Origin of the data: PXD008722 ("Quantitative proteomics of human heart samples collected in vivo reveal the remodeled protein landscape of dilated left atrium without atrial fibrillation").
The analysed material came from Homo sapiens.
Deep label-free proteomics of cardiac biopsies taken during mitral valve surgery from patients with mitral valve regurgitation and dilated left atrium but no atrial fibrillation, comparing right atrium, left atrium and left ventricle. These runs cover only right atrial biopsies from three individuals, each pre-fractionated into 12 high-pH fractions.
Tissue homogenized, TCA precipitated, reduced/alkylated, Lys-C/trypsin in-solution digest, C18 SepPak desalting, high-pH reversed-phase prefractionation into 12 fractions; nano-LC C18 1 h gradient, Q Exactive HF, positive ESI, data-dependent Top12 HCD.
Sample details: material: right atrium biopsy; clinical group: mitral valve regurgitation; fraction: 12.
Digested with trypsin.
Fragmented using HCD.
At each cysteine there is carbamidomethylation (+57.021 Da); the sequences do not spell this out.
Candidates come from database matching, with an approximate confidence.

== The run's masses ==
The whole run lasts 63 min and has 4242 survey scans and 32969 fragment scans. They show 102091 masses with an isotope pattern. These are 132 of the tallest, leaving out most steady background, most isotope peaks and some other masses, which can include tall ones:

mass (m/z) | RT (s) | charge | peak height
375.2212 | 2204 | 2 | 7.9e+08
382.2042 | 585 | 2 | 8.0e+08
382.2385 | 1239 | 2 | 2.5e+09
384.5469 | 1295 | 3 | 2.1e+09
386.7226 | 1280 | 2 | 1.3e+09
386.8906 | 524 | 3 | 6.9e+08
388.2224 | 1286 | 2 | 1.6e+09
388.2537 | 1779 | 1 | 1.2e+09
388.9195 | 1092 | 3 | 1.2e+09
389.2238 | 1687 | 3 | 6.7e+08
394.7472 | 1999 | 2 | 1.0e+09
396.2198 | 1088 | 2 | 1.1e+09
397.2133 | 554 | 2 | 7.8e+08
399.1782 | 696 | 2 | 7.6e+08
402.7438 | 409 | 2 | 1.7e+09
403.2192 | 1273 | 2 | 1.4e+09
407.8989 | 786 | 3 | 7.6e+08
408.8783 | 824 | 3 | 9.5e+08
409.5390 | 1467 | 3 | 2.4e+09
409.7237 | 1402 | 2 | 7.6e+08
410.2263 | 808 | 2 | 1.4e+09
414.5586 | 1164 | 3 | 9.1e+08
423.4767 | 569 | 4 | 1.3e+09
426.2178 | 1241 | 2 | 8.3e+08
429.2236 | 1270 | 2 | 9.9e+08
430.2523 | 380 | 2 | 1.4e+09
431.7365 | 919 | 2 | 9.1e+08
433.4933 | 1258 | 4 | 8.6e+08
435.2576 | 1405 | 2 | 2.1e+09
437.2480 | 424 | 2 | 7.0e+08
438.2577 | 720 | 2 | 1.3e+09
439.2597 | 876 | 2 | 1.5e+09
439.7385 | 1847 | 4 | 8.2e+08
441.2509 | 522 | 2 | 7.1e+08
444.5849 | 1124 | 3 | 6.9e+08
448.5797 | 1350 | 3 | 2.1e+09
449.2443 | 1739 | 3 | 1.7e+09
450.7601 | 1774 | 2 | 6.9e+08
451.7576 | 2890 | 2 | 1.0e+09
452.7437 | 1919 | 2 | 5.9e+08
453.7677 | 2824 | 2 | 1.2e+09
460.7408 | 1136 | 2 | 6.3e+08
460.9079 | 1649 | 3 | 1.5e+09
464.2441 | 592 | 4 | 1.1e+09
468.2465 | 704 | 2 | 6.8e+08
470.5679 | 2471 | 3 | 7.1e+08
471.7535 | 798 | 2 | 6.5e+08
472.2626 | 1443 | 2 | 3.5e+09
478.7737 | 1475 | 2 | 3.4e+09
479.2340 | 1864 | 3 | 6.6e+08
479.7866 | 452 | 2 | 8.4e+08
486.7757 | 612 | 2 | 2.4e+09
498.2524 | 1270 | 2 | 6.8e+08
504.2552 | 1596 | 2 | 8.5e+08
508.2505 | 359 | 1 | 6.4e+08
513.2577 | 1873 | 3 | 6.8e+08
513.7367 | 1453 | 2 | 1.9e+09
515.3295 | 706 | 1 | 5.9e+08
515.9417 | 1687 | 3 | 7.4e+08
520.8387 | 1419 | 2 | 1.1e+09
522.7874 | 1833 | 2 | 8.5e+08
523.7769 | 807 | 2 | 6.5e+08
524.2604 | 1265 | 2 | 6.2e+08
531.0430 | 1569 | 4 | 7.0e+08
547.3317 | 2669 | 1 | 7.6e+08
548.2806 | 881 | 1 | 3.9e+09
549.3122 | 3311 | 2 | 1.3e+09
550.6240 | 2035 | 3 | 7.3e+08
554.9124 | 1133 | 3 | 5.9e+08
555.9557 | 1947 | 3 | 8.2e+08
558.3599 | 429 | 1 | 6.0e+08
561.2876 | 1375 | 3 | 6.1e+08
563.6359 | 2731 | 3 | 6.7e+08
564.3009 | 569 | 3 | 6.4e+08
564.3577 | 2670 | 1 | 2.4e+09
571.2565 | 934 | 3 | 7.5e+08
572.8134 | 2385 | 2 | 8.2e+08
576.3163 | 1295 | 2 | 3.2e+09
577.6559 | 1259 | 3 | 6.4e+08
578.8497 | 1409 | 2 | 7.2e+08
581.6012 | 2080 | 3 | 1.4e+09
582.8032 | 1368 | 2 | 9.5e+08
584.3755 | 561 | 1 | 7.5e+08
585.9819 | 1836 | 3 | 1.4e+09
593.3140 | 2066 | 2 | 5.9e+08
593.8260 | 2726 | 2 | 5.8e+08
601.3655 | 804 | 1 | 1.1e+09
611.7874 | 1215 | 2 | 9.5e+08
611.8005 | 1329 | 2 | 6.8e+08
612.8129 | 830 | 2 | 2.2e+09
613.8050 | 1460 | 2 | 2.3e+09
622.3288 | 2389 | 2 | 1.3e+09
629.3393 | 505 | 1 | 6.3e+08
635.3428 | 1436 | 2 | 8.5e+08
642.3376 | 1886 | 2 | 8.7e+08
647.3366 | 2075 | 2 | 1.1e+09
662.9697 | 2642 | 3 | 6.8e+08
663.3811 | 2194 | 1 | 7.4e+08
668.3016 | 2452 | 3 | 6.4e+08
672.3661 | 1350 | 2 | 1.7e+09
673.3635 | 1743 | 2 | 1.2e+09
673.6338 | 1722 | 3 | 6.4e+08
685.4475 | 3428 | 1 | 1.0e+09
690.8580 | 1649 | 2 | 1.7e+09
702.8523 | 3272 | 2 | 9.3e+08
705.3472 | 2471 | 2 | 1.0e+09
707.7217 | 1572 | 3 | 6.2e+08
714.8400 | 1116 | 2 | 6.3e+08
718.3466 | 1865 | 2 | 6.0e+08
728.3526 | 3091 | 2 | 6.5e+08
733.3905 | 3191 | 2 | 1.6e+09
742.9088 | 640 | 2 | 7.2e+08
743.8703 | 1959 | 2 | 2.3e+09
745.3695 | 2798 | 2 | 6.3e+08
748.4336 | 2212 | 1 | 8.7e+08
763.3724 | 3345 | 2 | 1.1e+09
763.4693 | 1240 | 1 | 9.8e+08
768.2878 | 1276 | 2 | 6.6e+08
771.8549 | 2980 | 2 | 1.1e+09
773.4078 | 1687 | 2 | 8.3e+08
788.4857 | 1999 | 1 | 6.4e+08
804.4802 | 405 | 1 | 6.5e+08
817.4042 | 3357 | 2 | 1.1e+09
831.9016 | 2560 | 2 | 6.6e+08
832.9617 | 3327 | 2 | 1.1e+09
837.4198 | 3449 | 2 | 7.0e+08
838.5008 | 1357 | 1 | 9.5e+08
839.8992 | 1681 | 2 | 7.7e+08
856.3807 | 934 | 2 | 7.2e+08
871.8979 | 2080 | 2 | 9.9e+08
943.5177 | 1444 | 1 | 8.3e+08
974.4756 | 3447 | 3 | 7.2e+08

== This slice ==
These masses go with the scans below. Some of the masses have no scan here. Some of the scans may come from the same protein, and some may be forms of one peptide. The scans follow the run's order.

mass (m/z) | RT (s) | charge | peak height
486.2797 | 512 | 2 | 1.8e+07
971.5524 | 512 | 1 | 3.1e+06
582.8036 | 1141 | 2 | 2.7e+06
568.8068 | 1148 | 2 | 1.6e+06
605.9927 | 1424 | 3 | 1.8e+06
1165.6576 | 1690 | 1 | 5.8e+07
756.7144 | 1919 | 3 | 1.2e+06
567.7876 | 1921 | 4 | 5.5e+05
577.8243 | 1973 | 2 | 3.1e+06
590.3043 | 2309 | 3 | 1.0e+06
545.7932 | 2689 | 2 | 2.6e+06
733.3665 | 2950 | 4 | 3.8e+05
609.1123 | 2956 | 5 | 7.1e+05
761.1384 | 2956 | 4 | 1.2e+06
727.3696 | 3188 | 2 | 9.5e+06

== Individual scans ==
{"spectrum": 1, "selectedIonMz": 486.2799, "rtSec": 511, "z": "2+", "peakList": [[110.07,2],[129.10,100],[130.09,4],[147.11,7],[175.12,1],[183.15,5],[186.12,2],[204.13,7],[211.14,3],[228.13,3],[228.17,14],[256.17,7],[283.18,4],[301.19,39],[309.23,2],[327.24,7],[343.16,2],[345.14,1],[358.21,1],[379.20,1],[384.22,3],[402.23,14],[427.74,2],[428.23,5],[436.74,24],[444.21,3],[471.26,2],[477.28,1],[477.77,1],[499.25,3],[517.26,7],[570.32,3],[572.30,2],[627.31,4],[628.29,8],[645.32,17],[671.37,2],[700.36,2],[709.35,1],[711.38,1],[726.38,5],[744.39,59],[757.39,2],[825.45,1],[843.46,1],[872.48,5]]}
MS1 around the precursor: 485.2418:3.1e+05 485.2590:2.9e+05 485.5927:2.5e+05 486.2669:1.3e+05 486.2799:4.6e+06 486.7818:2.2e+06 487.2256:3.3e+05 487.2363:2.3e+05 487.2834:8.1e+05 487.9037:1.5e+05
Leading candidate: VKVQDTPGK
Confidence: 0.99
Alternative assignments: none found
Source protein: Titin (TTN, Q8WZ42)
Peaks accounted for: y1 (147.11), y2 (204.13), y3 (301.19), y4 (402.23), y5 (517.26), y6 (645.32), y7 (744.39), y8 (872.48), y8++ (436.74), b2 (228.17), b3 (327.24), b5 (570.32), b6 (671.37), b8 (825.45), y1-H2O (129.10), y1-NH3 (130.09), y2-H2O (186.12), y3-H2O (283.18), y4-H2O (384.22), y5-H2O (499.25), y6-H2O (627.31), y6-NH3 (628.29), y7-H2O (726.38), y8-H2O++ (427.74), y8-NH3++ (428.23), b2-NH3 (211.14), b3-H2O (309.23), parent-H2O++ (477.28), parent-NH3++ (477.77), internal VQ (228.13), internal VQD (343.16), internal QDT (345.14), internal VQDT (444.21), internal KVQD (471.26)

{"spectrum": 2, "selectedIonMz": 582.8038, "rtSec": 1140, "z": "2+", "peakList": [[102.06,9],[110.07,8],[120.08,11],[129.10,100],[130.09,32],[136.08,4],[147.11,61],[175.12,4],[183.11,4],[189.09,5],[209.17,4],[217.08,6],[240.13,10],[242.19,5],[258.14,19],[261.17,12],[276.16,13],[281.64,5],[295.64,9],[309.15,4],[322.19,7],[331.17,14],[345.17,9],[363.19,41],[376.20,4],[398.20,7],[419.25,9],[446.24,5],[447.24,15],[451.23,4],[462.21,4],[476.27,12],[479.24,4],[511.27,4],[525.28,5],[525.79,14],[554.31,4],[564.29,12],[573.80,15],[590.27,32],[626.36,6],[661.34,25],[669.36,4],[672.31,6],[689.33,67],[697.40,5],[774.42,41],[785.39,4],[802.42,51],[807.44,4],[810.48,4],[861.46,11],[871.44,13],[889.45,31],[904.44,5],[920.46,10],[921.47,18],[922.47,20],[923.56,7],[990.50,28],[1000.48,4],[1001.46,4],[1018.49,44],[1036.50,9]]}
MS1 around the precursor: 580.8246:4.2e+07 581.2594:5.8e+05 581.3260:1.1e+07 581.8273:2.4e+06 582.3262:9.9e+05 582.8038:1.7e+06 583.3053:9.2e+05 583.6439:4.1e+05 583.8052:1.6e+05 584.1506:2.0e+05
Leading candidate: RSW(diox)QVISEK
Confidence: 0.90
Alternative assignments: none found
Source protein: Titin (TTN, Q8WZ42)
Peaks accounted for: y1 (147.11), y2 (276.16), y3 (363.19), y4 (476.27), y7 (921.47), b3 (462.21), b4 (590.27), b4++ (295.64), b5 (689.33), b5++ (345.17), b6 (802.42), b7 (889.45), b8 (1018.49), y1-H2O (129.10), y1-NH3 (130.09), y2-H2O (258.14), y7-NH3 (904.44), b5-NH3 (672.31), b6-NH3 (785.39), b7-H2O (871.44), b8-H2O (1000.48), b8-NH3 (1001.46), a5 (661.34), a6 (774.42), a7 (861.46), a8 (990.50), parent-H2O++ (573.80), internal SE-CO (189.09), internal SE (217.08), Imm-E (102.06), y7 iso1 (922.47)

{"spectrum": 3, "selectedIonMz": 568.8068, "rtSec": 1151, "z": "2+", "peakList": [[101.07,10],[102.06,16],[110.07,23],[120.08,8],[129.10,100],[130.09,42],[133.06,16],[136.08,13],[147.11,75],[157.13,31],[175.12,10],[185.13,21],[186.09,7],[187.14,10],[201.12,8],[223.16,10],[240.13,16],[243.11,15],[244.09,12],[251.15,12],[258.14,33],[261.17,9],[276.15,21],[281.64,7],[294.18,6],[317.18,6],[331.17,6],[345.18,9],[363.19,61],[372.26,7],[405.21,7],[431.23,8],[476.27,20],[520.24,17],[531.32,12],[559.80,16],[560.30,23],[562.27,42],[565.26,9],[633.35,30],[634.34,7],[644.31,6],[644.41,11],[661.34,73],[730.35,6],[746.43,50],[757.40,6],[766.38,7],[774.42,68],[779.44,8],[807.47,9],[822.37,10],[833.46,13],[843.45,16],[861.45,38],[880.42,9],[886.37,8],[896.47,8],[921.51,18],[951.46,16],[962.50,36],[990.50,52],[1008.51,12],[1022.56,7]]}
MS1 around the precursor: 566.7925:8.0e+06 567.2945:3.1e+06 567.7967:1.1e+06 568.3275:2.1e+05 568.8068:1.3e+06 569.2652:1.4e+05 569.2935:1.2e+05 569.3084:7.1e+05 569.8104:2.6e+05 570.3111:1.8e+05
Compared with scan 2, the neutral mass is about 27.99 Da lighter. Recurring here: scan 2's y1, y2, y3 and y4. Shifted by that mass, divided by the ion's charge: that scan's b4 to 562.27, b4++ to 281.64, b5 to 661.34, b5++ to 331.17, b6 to 774.42.
Leading candidate: RSW(kyn)QVISEK
Confidence: 0.85
Alternative assignments: none found
Source protein: Titin (TTN, Q8WZ42)
Peaks accounted for: y1 (147.11), y2 (276.15), y3 (363.19), y4 (476.27), b4 (562.27), b4++ (281.64), b5 (661.34), b5++ (331.17), b6 (774.42), b7 (861.45), b7++ (431.23), b8 (990.50), y1-H2O (129.10), y1-NH3 (130.09), y2-H2O (258.14), y3-H2O (345.18), b5-NH3 (644.31), b6-NH3 (757.40), b7-H2O (843.45), a5 (633.35), a6 (746.43), a7 (833.46), a8 (962.50), parent-H2O++ (559.80), parent-NH3++ (560.30), internal IS (201.12), Imm-Q (101.07), Imm-E (102.06)

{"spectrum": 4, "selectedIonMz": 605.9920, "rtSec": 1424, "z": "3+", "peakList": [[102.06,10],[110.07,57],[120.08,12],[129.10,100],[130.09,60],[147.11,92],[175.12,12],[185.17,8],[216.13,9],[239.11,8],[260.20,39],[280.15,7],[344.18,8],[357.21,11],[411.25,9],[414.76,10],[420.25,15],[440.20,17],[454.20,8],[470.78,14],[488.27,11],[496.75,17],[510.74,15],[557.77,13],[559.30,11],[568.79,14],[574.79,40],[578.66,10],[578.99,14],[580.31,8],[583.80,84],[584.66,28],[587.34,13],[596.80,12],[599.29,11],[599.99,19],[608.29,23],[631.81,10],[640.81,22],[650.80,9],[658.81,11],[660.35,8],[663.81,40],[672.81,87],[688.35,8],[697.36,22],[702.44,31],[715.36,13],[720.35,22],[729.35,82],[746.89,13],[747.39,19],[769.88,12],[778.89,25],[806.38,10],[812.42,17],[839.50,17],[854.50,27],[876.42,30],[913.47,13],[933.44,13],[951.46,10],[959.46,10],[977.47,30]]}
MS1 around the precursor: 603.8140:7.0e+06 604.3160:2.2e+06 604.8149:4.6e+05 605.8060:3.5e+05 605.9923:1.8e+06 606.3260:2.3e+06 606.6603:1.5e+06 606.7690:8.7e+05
Leading candidate: RAM(ox)IATSETHTELVIK
Confidence: 0.99
Alternative assignments: none found
Source protein: Titin (TTN, Q8WZ42)
Peaks accounted for: y1 (147.11), y2 (260.20), y6 (702.44), y7 (839.50), y7++ (420.25), y8++ (470.78), b4 (488.27), b5 (559.30), b5++ (280.15), b6 (660.35), b7 (747.39), b8 (876.42), b9 (977.47), b10++ (557.77), b11++ (608.29), b12++ (672.81), b13++ (729.35), b14++ (778.89), y1-H2O (129.10), y1-NH3 (130.09), y7-H2O++ (411.25), b8-CH4SO (812.42), b9-CH4SO (913.47), b9-H2O (959.46), b11-H2O++ (599.29), b12-H2O++ (663.81), b13-H2O++ (720.35), b14-H2O++ (769.88), parent-CH4SO+++ (584.66), parent-H2O+++ (599.99), internal TH (239.11), internal TEL (344.18), Imm-E (102.06), Imm-H (110.07)

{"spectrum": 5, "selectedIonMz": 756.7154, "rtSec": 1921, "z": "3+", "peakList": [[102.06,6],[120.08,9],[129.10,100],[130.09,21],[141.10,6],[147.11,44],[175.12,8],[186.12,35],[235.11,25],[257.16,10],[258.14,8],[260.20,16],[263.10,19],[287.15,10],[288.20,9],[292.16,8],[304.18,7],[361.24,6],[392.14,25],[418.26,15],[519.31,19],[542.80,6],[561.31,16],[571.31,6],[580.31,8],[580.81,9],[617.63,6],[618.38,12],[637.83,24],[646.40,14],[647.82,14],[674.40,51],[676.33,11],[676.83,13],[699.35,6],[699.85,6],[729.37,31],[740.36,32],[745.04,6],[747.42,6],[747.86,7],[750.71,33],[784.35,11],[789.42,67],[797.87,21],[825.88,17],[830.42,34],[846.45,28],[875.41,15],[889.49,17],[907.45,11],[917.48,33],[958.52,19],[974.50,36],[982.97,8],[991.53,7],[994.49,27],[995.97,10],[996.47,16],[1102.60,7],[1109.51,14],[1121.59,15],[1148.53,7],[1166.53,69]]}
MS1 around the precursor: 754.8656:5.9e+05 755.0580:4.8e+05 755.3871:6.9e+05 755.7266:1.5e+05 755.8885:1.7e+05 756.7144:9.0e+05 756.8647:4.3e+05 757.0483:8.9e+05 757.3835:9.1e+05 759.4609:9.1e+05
Leading candidate: FRVSAIN(deam)GAGKGDSCEVTGTIK
Confidence: 0.99
Alternative assignments: none found
Source protein: Titin (TTN, Q8WZ42)
Peaks accounted for: y1 (147.11), y2 (260.20), y3 (361.24), y4 (418.26), y5 (519.31), y6 (618.38), y7 (747.42), y8 (907.45), y9 (994.49), y10 (1109.51), y11 (1166.53), y12++ (647.82), y13++ (676.33), y15++ (740.36), y16++ (797.87), y20++ (982.97), b2 (304.18), b5 (561.31), b6 (674.40), b7 (789.42), b8 (846.45), b9 (917.48), b10 (974.50), b11 (1102.60), b12++ (580.31), b13++ (637.83), b16++ (825.88), b17++ (875.41), y1-H2O (129.10), y1-NH3 (130.09), y11-H2O (1148.53), b2-NH3 (287.15), b11-H2O++ (542.80), b12-H2O++ (571.31), b20-H2O++ (995.97), a6 (646.40), a9 (889.49), parent-H2O+++ (750.71), internal GK (186.12), internal AGK (257.16), internal VSA (258.14), Imm-E (102.06), Imm-F (120.08), b12++ iso1 (580.81), y13++ iso1 (676.83), b20-H2O++ iso1 (996.47)

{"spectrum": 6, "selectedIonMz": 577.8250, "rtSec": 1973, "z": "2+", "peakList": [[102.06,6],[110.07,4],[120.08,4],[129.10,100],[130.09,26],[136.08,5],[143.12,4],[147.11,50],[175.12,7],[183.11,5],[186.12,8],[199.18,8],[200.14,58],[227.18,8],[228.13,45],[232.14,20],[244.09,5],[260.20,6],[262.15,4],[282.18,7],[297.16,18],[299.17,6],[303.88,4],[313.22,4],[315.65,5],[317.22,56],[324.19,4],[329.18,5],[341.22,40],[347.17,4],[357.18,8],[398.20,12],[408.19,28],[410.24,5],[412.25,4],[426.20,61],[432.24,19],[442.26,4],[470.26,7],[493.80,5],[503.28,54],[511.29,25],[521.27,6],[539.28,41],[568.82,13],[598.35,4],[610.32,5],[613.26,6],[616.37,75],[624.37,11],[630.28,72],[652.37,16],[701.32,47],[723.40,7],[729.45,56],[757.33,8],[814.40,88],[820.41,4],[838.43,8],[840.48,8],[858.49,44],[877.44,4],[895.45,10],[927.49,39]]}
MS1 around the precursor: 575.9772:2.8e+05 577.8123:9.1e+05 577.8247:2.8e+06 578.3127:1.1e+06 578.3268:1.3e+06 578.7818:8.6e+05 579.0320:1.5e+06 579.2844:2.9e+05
Leading candidate: (pyro)-QGKEIIADGLK
Confidence: 0.99
Alternative assignments: none found
Source protein: Titin (TTN, Q8WZ42)
Peaks accounted for: y1 (147.11), y2 (260.20), y3 (317.22), y4 (432.24), y5 (503.28), y6 (616.37), y7 (729.45), y8 (858.49), y9++ (493.80), b3 (297.16), b4 (426.20), b5 (539.28), b6 (652.37), b7 (723.40), b8 (838.43), b9 (895.45), y1-H2O (129.10), y1-NH3 (130.09), y6-H2O (598.35), y8-H2O (840.48), b4-H2O (408.19), b5-H2O (521.27), b8-H2O (820.41), b9-H2O (877.44), a4 (398.20), a5 (511.29), a6 (624.37), parent-H2O++ (568.82), internal GK (186.12), internal II-CO (199.18), internal II (227.18), internal ADG (244.09), internal IADG (357.18), Imm-E (102.06)
Probably mixed in: NLILAPGEDGR (2+), giving y1 (175.12), b2 (228.13), y2 (232.14), b3 (341.22), y3 (347.17), y6 (630.28), y7 (701.32), y8 (814.40), y9 (927.49)

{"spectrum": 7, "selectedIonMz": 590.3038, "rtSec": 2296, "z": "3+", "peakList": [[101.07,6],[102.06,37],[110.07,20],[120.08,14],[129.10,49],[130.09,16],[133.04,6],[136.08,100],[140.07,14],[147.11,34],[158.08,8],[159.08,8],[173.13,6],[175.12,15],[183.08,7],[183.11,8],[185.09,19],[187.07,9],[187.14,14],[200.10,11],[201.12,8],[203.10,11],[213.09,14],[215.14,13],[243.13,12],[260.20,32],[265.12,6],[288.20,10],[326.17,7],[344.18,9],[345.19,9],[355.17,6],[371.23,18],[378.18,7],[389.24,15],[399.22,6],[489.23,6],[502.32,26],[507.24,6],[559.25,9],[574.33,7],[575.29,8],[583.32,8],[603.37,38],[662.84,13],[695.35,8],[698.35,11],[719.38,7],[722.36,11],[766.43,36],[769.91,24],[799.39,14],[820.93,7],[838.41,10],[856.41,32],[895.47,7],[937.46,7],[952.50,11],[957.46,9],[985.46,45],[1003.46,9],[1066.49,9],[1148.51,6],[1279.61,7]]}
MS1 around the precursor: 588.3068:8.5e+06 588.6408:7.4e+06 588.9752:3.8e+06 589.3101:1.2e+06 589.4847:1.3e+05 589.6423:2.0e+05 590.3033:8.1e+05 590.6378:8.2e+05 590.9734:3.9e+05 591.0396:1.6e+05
Leading candidate: ETTIRDTGEYTLELK
Confidence: 0.99
Alternative assignments: none found
Source protein: Titin (TTN, Q8WZ42)
Peaks accounted for: y1 (147.11), y2 (260.20), y3 (389.24), y4 (502.32), y5 (603.37), y6 (766.43), y7 (895.47), y8 (952.50), y11++ (662.84), y12++ (719.38), y13++ (769.91), b9 (1003.46), y1-H2O (129.10), y1-NH3 (130.09), y3-H2O (371.23), b2-H2O (213.09), b5-H2O (583.32), b6-H2O (698.35), b7-H2O (799.39), b8-H2O (856.41), b9-H2O (985.46), b10-H2O (1148.51), a1 (102.06), a2 (203.10), internal TG (159.08), internal GE (187.07), internal TI-CO (187.14), internal TI (215.14), internal LE (243.13), internal YT (265.12), internal TLE-H2O (326.17), internal TLE (344.18), internal EYTL (507.24), Imm-Y (136.08)

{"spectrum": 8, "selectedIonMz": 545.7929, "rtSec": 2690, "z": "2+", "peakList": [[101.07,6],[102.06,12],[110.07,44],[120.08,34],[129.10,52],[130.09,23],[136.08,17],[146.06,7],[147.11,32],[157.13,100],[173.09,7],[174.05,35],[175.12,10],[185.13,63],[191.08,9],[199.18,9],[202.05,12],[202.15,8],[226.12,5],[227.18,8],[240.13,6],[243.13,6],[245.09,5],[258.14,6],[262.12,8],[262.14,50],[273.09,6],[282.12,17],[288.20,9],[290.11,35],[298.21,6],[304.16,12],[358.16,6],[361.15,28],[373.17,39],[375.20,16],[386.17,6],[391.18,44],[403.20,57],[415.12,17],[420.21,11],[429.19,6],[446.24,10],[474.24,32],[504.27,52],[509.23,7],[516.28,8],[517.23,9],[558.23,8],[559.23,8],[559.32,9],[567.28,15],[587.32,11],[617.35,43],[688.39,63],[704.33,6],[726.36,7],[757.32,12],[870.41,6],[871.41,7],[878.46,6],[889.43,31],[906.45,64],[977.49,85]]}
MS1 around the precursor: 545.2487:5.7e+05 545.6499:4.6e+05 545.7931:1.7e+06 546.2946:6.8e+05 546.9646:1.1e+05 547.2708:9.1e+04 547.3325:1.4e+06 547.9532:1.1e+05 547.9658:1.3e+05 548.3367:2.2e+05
Leading candidate: LAW(diox)ALIEDK
Confidence: 0.90
Alternative assignments: none found
Source protein: Titin (TTN, Q8WZ42)
Peaks accounted for: y1 (147.11), y2 (262.14), y3 (391.18), y4 (504.27), y5 (617.35), y6 (688.39), y7 (906.45), y8 (977.49), b2 (185.13), b3 (403.20), b4 (474.24), b5 (587.32), y1-H2O (129.10), y1-NH3 (130.09), y3-H2O (373.17), y7-NH3 (889.43), a2 (157.13), a3 (375.20), a4 (446.24), a5 (559.32), internal LI-CO (199.18), internal LI (227.18), internal IE (243.13), internal AW(diox)-CO (262.12), internal AW(diox) (290.11), internal ALI (298.21), internal IED (358.16), internal AW(diox)A (361.15), internal W(diox)ALI (516.28), Imm-E (102.06)

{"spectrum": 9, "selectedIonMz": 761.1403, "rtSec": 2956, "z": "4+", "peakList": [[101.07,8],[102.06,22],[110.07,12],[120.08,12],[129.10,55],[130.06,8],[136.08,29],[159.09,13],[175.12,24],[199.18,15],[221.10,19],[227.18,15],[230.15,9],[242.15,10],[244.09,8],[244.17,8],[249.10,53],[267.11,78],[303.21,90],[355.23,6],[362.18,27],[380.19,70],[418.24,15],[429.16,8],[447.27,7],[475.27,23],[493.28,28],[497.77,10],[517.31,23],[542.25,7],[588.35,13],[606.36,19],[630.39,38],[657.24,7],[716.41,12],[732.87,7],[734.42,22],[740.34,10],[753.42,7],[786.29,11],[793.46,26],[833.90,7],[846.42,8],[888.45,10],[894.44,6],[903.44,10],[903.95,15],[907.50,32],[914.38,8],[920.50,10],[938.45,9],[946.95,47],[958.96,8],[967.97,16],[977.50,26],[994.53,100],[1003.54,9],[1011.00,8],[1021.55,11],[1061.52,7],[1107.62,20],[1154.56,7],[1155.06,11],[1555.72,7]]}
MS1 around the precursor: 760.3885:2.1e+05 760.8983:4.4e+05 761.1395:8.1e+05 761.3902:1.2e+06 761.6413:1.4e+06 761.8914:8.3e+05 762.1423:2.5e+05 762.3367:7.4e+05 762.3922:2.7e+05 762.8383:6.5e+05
Leading candidate: EHIIIQWTKPESDGGNEISNYLVDKR
Confidence: 0.99
Alternative assignments: none found
Source protein: Titin (TTN, Q8WZ42)
Peaks accounted for: y1 (175.12), y2 (303.21), y3 (418.24), y4 (517.31), y5 (630.39), y6 (793.46), y7 (907.50), y8 (994.53), y8++ (497.77), y9 (1107.62), y13++ (732.87), y15++ (833.90), y17++ (946.95), y18++ (1011.00), y19++ (1061.52), y20++ (1154.56), b2 (267.11), b3 (380.19), b4 (493.28), b5 (606.36), b6 (734.42), b7 (920.50), b8 (1021.55), b15++ (846.42), b16++ (903.44), b17++ (967.97), y8-NH3 (977.50), y17-NH3++ (938.45), b2-H2O (249.10), b3-H2O (362.18), b4-H2O (475.27), b5-H2O (588.35), b6-H2O (716.41), b8-H2O (1003.54), b16-H2O++ (894.44), b17-H2O++ (958.96), a1 (102.06), internal II-CO (199.18), internal II (227.18), internal TK (230.15), internal IQ (242.15), internal NE (244.09), internal IIQ (355.23), internal PESD (429.16), Imm-Q (101.07), Imm-H (110.07), Imm-Y (136.08), Imm-W (159.09), b16++ iso1 (903.95), y20++ iso1 (1155.06)

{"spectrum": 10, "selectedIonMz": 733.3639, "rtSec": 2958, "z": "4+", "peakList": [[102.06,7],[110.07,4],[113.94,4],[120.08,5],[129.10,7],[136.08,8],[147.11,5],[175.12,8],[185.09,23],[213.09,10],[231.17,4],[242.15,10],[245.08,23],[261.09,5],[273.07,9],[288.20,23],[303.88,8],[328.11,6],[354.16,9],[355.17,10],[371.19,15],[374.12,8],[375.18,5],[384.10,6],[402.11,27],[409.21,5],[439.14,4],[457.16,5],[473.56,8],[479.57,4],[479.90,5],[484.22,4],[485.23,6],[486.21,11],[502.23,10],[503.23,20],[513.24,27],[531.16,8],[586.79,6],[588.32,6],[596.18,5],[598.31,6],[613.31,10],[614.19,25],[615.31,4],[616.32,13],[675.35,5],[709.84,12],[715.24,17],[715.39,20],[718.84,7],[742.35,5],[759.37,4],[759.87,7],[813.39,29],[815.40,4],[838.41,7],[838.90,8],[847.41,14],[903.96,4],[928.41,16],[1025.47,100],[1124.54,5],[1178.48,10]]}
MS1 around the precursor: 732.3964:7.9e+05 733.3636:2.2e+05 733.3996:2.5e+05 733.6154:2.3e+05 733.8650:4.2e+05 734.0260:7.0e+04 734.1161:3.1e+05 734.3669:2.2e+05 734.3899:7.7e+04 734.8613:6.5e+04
Leading candidate: HNKTQITTTM(ox)YTVTGLVPDAEYQFR
Confidence: 0.90
Alternative assignments: none found
Source protein: Titin (TTN, Q8WZ42)
Peaks accounted for: y1 (175.12), y4 (613.31), y5 (742.35), y6 (813.39), y7 (928.41), y8 (1025.47), y8++ (513.24), y9 (1124.54), b10++ (586.79), b12++ (718.84), b12+++ (479.57), b15++ (847.41), b16++ (903.96), b12-H2O++ (709.84), b13-H2O++ (759.37), b15-H2O++ (838.41), b15-NH3++ (838.90), internal PD-CO (185.09), internal PD (213.09), internal QI (242.15), Imm-E (102.06), Imm-H (110.07), Imm-F (120.08), Imm-Y (136.08), b12+++ iso1 (479.90), b13-H2O++ iso1 (759.87)

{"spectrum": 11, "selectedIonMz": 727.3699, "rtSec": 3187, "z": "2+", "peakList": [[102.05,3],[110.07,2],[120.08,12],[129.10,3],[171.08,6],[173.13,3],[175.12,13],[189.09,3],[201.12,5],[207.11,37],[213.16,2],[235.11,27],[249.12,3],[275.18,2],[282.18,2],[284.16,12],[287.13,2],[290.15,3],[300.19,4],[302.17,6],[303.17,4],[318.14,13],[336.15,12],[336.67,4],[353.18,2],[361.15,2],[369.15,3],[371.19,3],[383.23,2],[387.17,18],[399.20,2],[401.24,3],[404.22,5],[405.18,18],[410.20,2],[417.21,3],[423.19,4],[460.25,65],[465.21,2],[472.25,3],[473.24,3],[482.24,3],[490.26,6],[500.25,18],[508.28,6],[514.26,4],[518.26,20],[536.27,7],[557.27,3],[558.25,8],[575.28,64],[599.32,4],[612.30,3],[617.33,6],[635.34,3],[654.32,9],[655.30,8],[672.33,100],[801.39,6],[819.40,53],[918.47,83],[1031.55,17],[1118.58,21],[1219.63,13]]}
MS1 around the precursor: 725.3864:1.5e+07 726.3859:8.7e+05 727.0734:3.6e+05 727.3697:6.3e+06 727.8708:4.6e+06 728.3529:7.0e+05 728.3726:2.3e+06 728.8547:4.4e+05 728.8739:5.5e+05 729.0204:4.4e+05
Leading candidate: SFTSLVFPN(deam)GVER
Confidence: 0.98
Alternative assignments: none found
Source protein: Titin (TTN, Q8WZ42)
Peaks accounted for: y1 (175.12), y4 (460.25), y5 (575.28), y6 (672.33), y6++ (336.67), y7 (819.40), y7++ (410.20), y8 (918.47), y9 (1031.55), y10 (1118.58), y11 (1219.63), b2 (235.11), b3 (336.15), b4 (423.19), b5 (536.27), b6 (635.34), y2-NH3 (287.13), y5-H2O (557.27), y5-NH3 (558.25), y6-H2O (654.32), y6-NH3 (655.30), y7-H2O (801.39), b3-H2O (318.14), b4-H2O (405.18), b5-H2O (518.26), b6-H2O (617.33), a2 (207.11), a5 (508.28), internal TS-H2O (171.08), internal SL-CO (173.13), internal TS (189.09), internal SL (201.12), internal LV (213.16), internal FT (249.12), internal SLV-H2O (282.18), internal TSL-H2O (284.16), internal SLV (300.19), internal TSL (302.17), internal TSLV (401.24), Imm-F (120.08)

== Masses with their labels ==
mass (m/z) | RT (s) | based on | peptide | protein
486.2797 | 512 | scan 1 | VKVQDTPGK | TTN
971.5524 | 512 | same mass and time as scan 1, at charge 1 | VKVQDTPGK | TTN
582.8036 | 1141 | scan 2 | RSW(diox)QVISEK | TTN
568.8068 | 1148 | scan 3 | RSW(kyn)QVISEK | TTN
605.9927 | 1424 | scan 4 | RAM(ox)IATSETHTELVIK | TTN
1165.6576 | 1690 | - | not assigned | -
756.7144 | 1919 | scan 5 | FRVSAIN(deam)GAGKGDSCEVTGTIK | TTN
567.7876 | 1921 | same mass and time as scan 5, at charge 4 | FRVSAIN(deam)GAGKGDSCEVTGTIK | TTN
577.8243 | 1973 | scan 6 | (pyro)-QGKEIIADGLK | TTN
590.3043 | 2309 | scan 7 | ETTIRDTGEYTLELK | TTN
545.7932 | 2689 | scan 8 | LAW(diox)ALIEDK | TTN
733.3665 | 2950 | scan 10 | HNKTQITTTM(ox)YTVTGLVPDAEYQFR | TTN
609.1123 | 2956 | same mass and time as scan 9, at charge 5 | EHIIIQWTKPESDGGNEISNYLVDKR | TTN
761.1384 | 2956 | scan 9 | EHIIIQWTKPESDGGNEISNYLVDKR | TTN
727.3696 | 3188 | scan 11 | SFTSLVFPN(deam)GVER | TTN

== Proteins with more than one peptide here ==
- Scans 1, 2, 3, 4, 5, 6, 7, 8, 9, 10 and 11: 10 peptides of Titin (TTN, Q8WZ42). These scans cover residues 28973-28981, 29024-29032, 29253-29274, 29420-29428, 30181-30206, 30727-30741, 31107-31122, 31306-31330, 31891-31901 and 32008-32020 of its 34350 residues.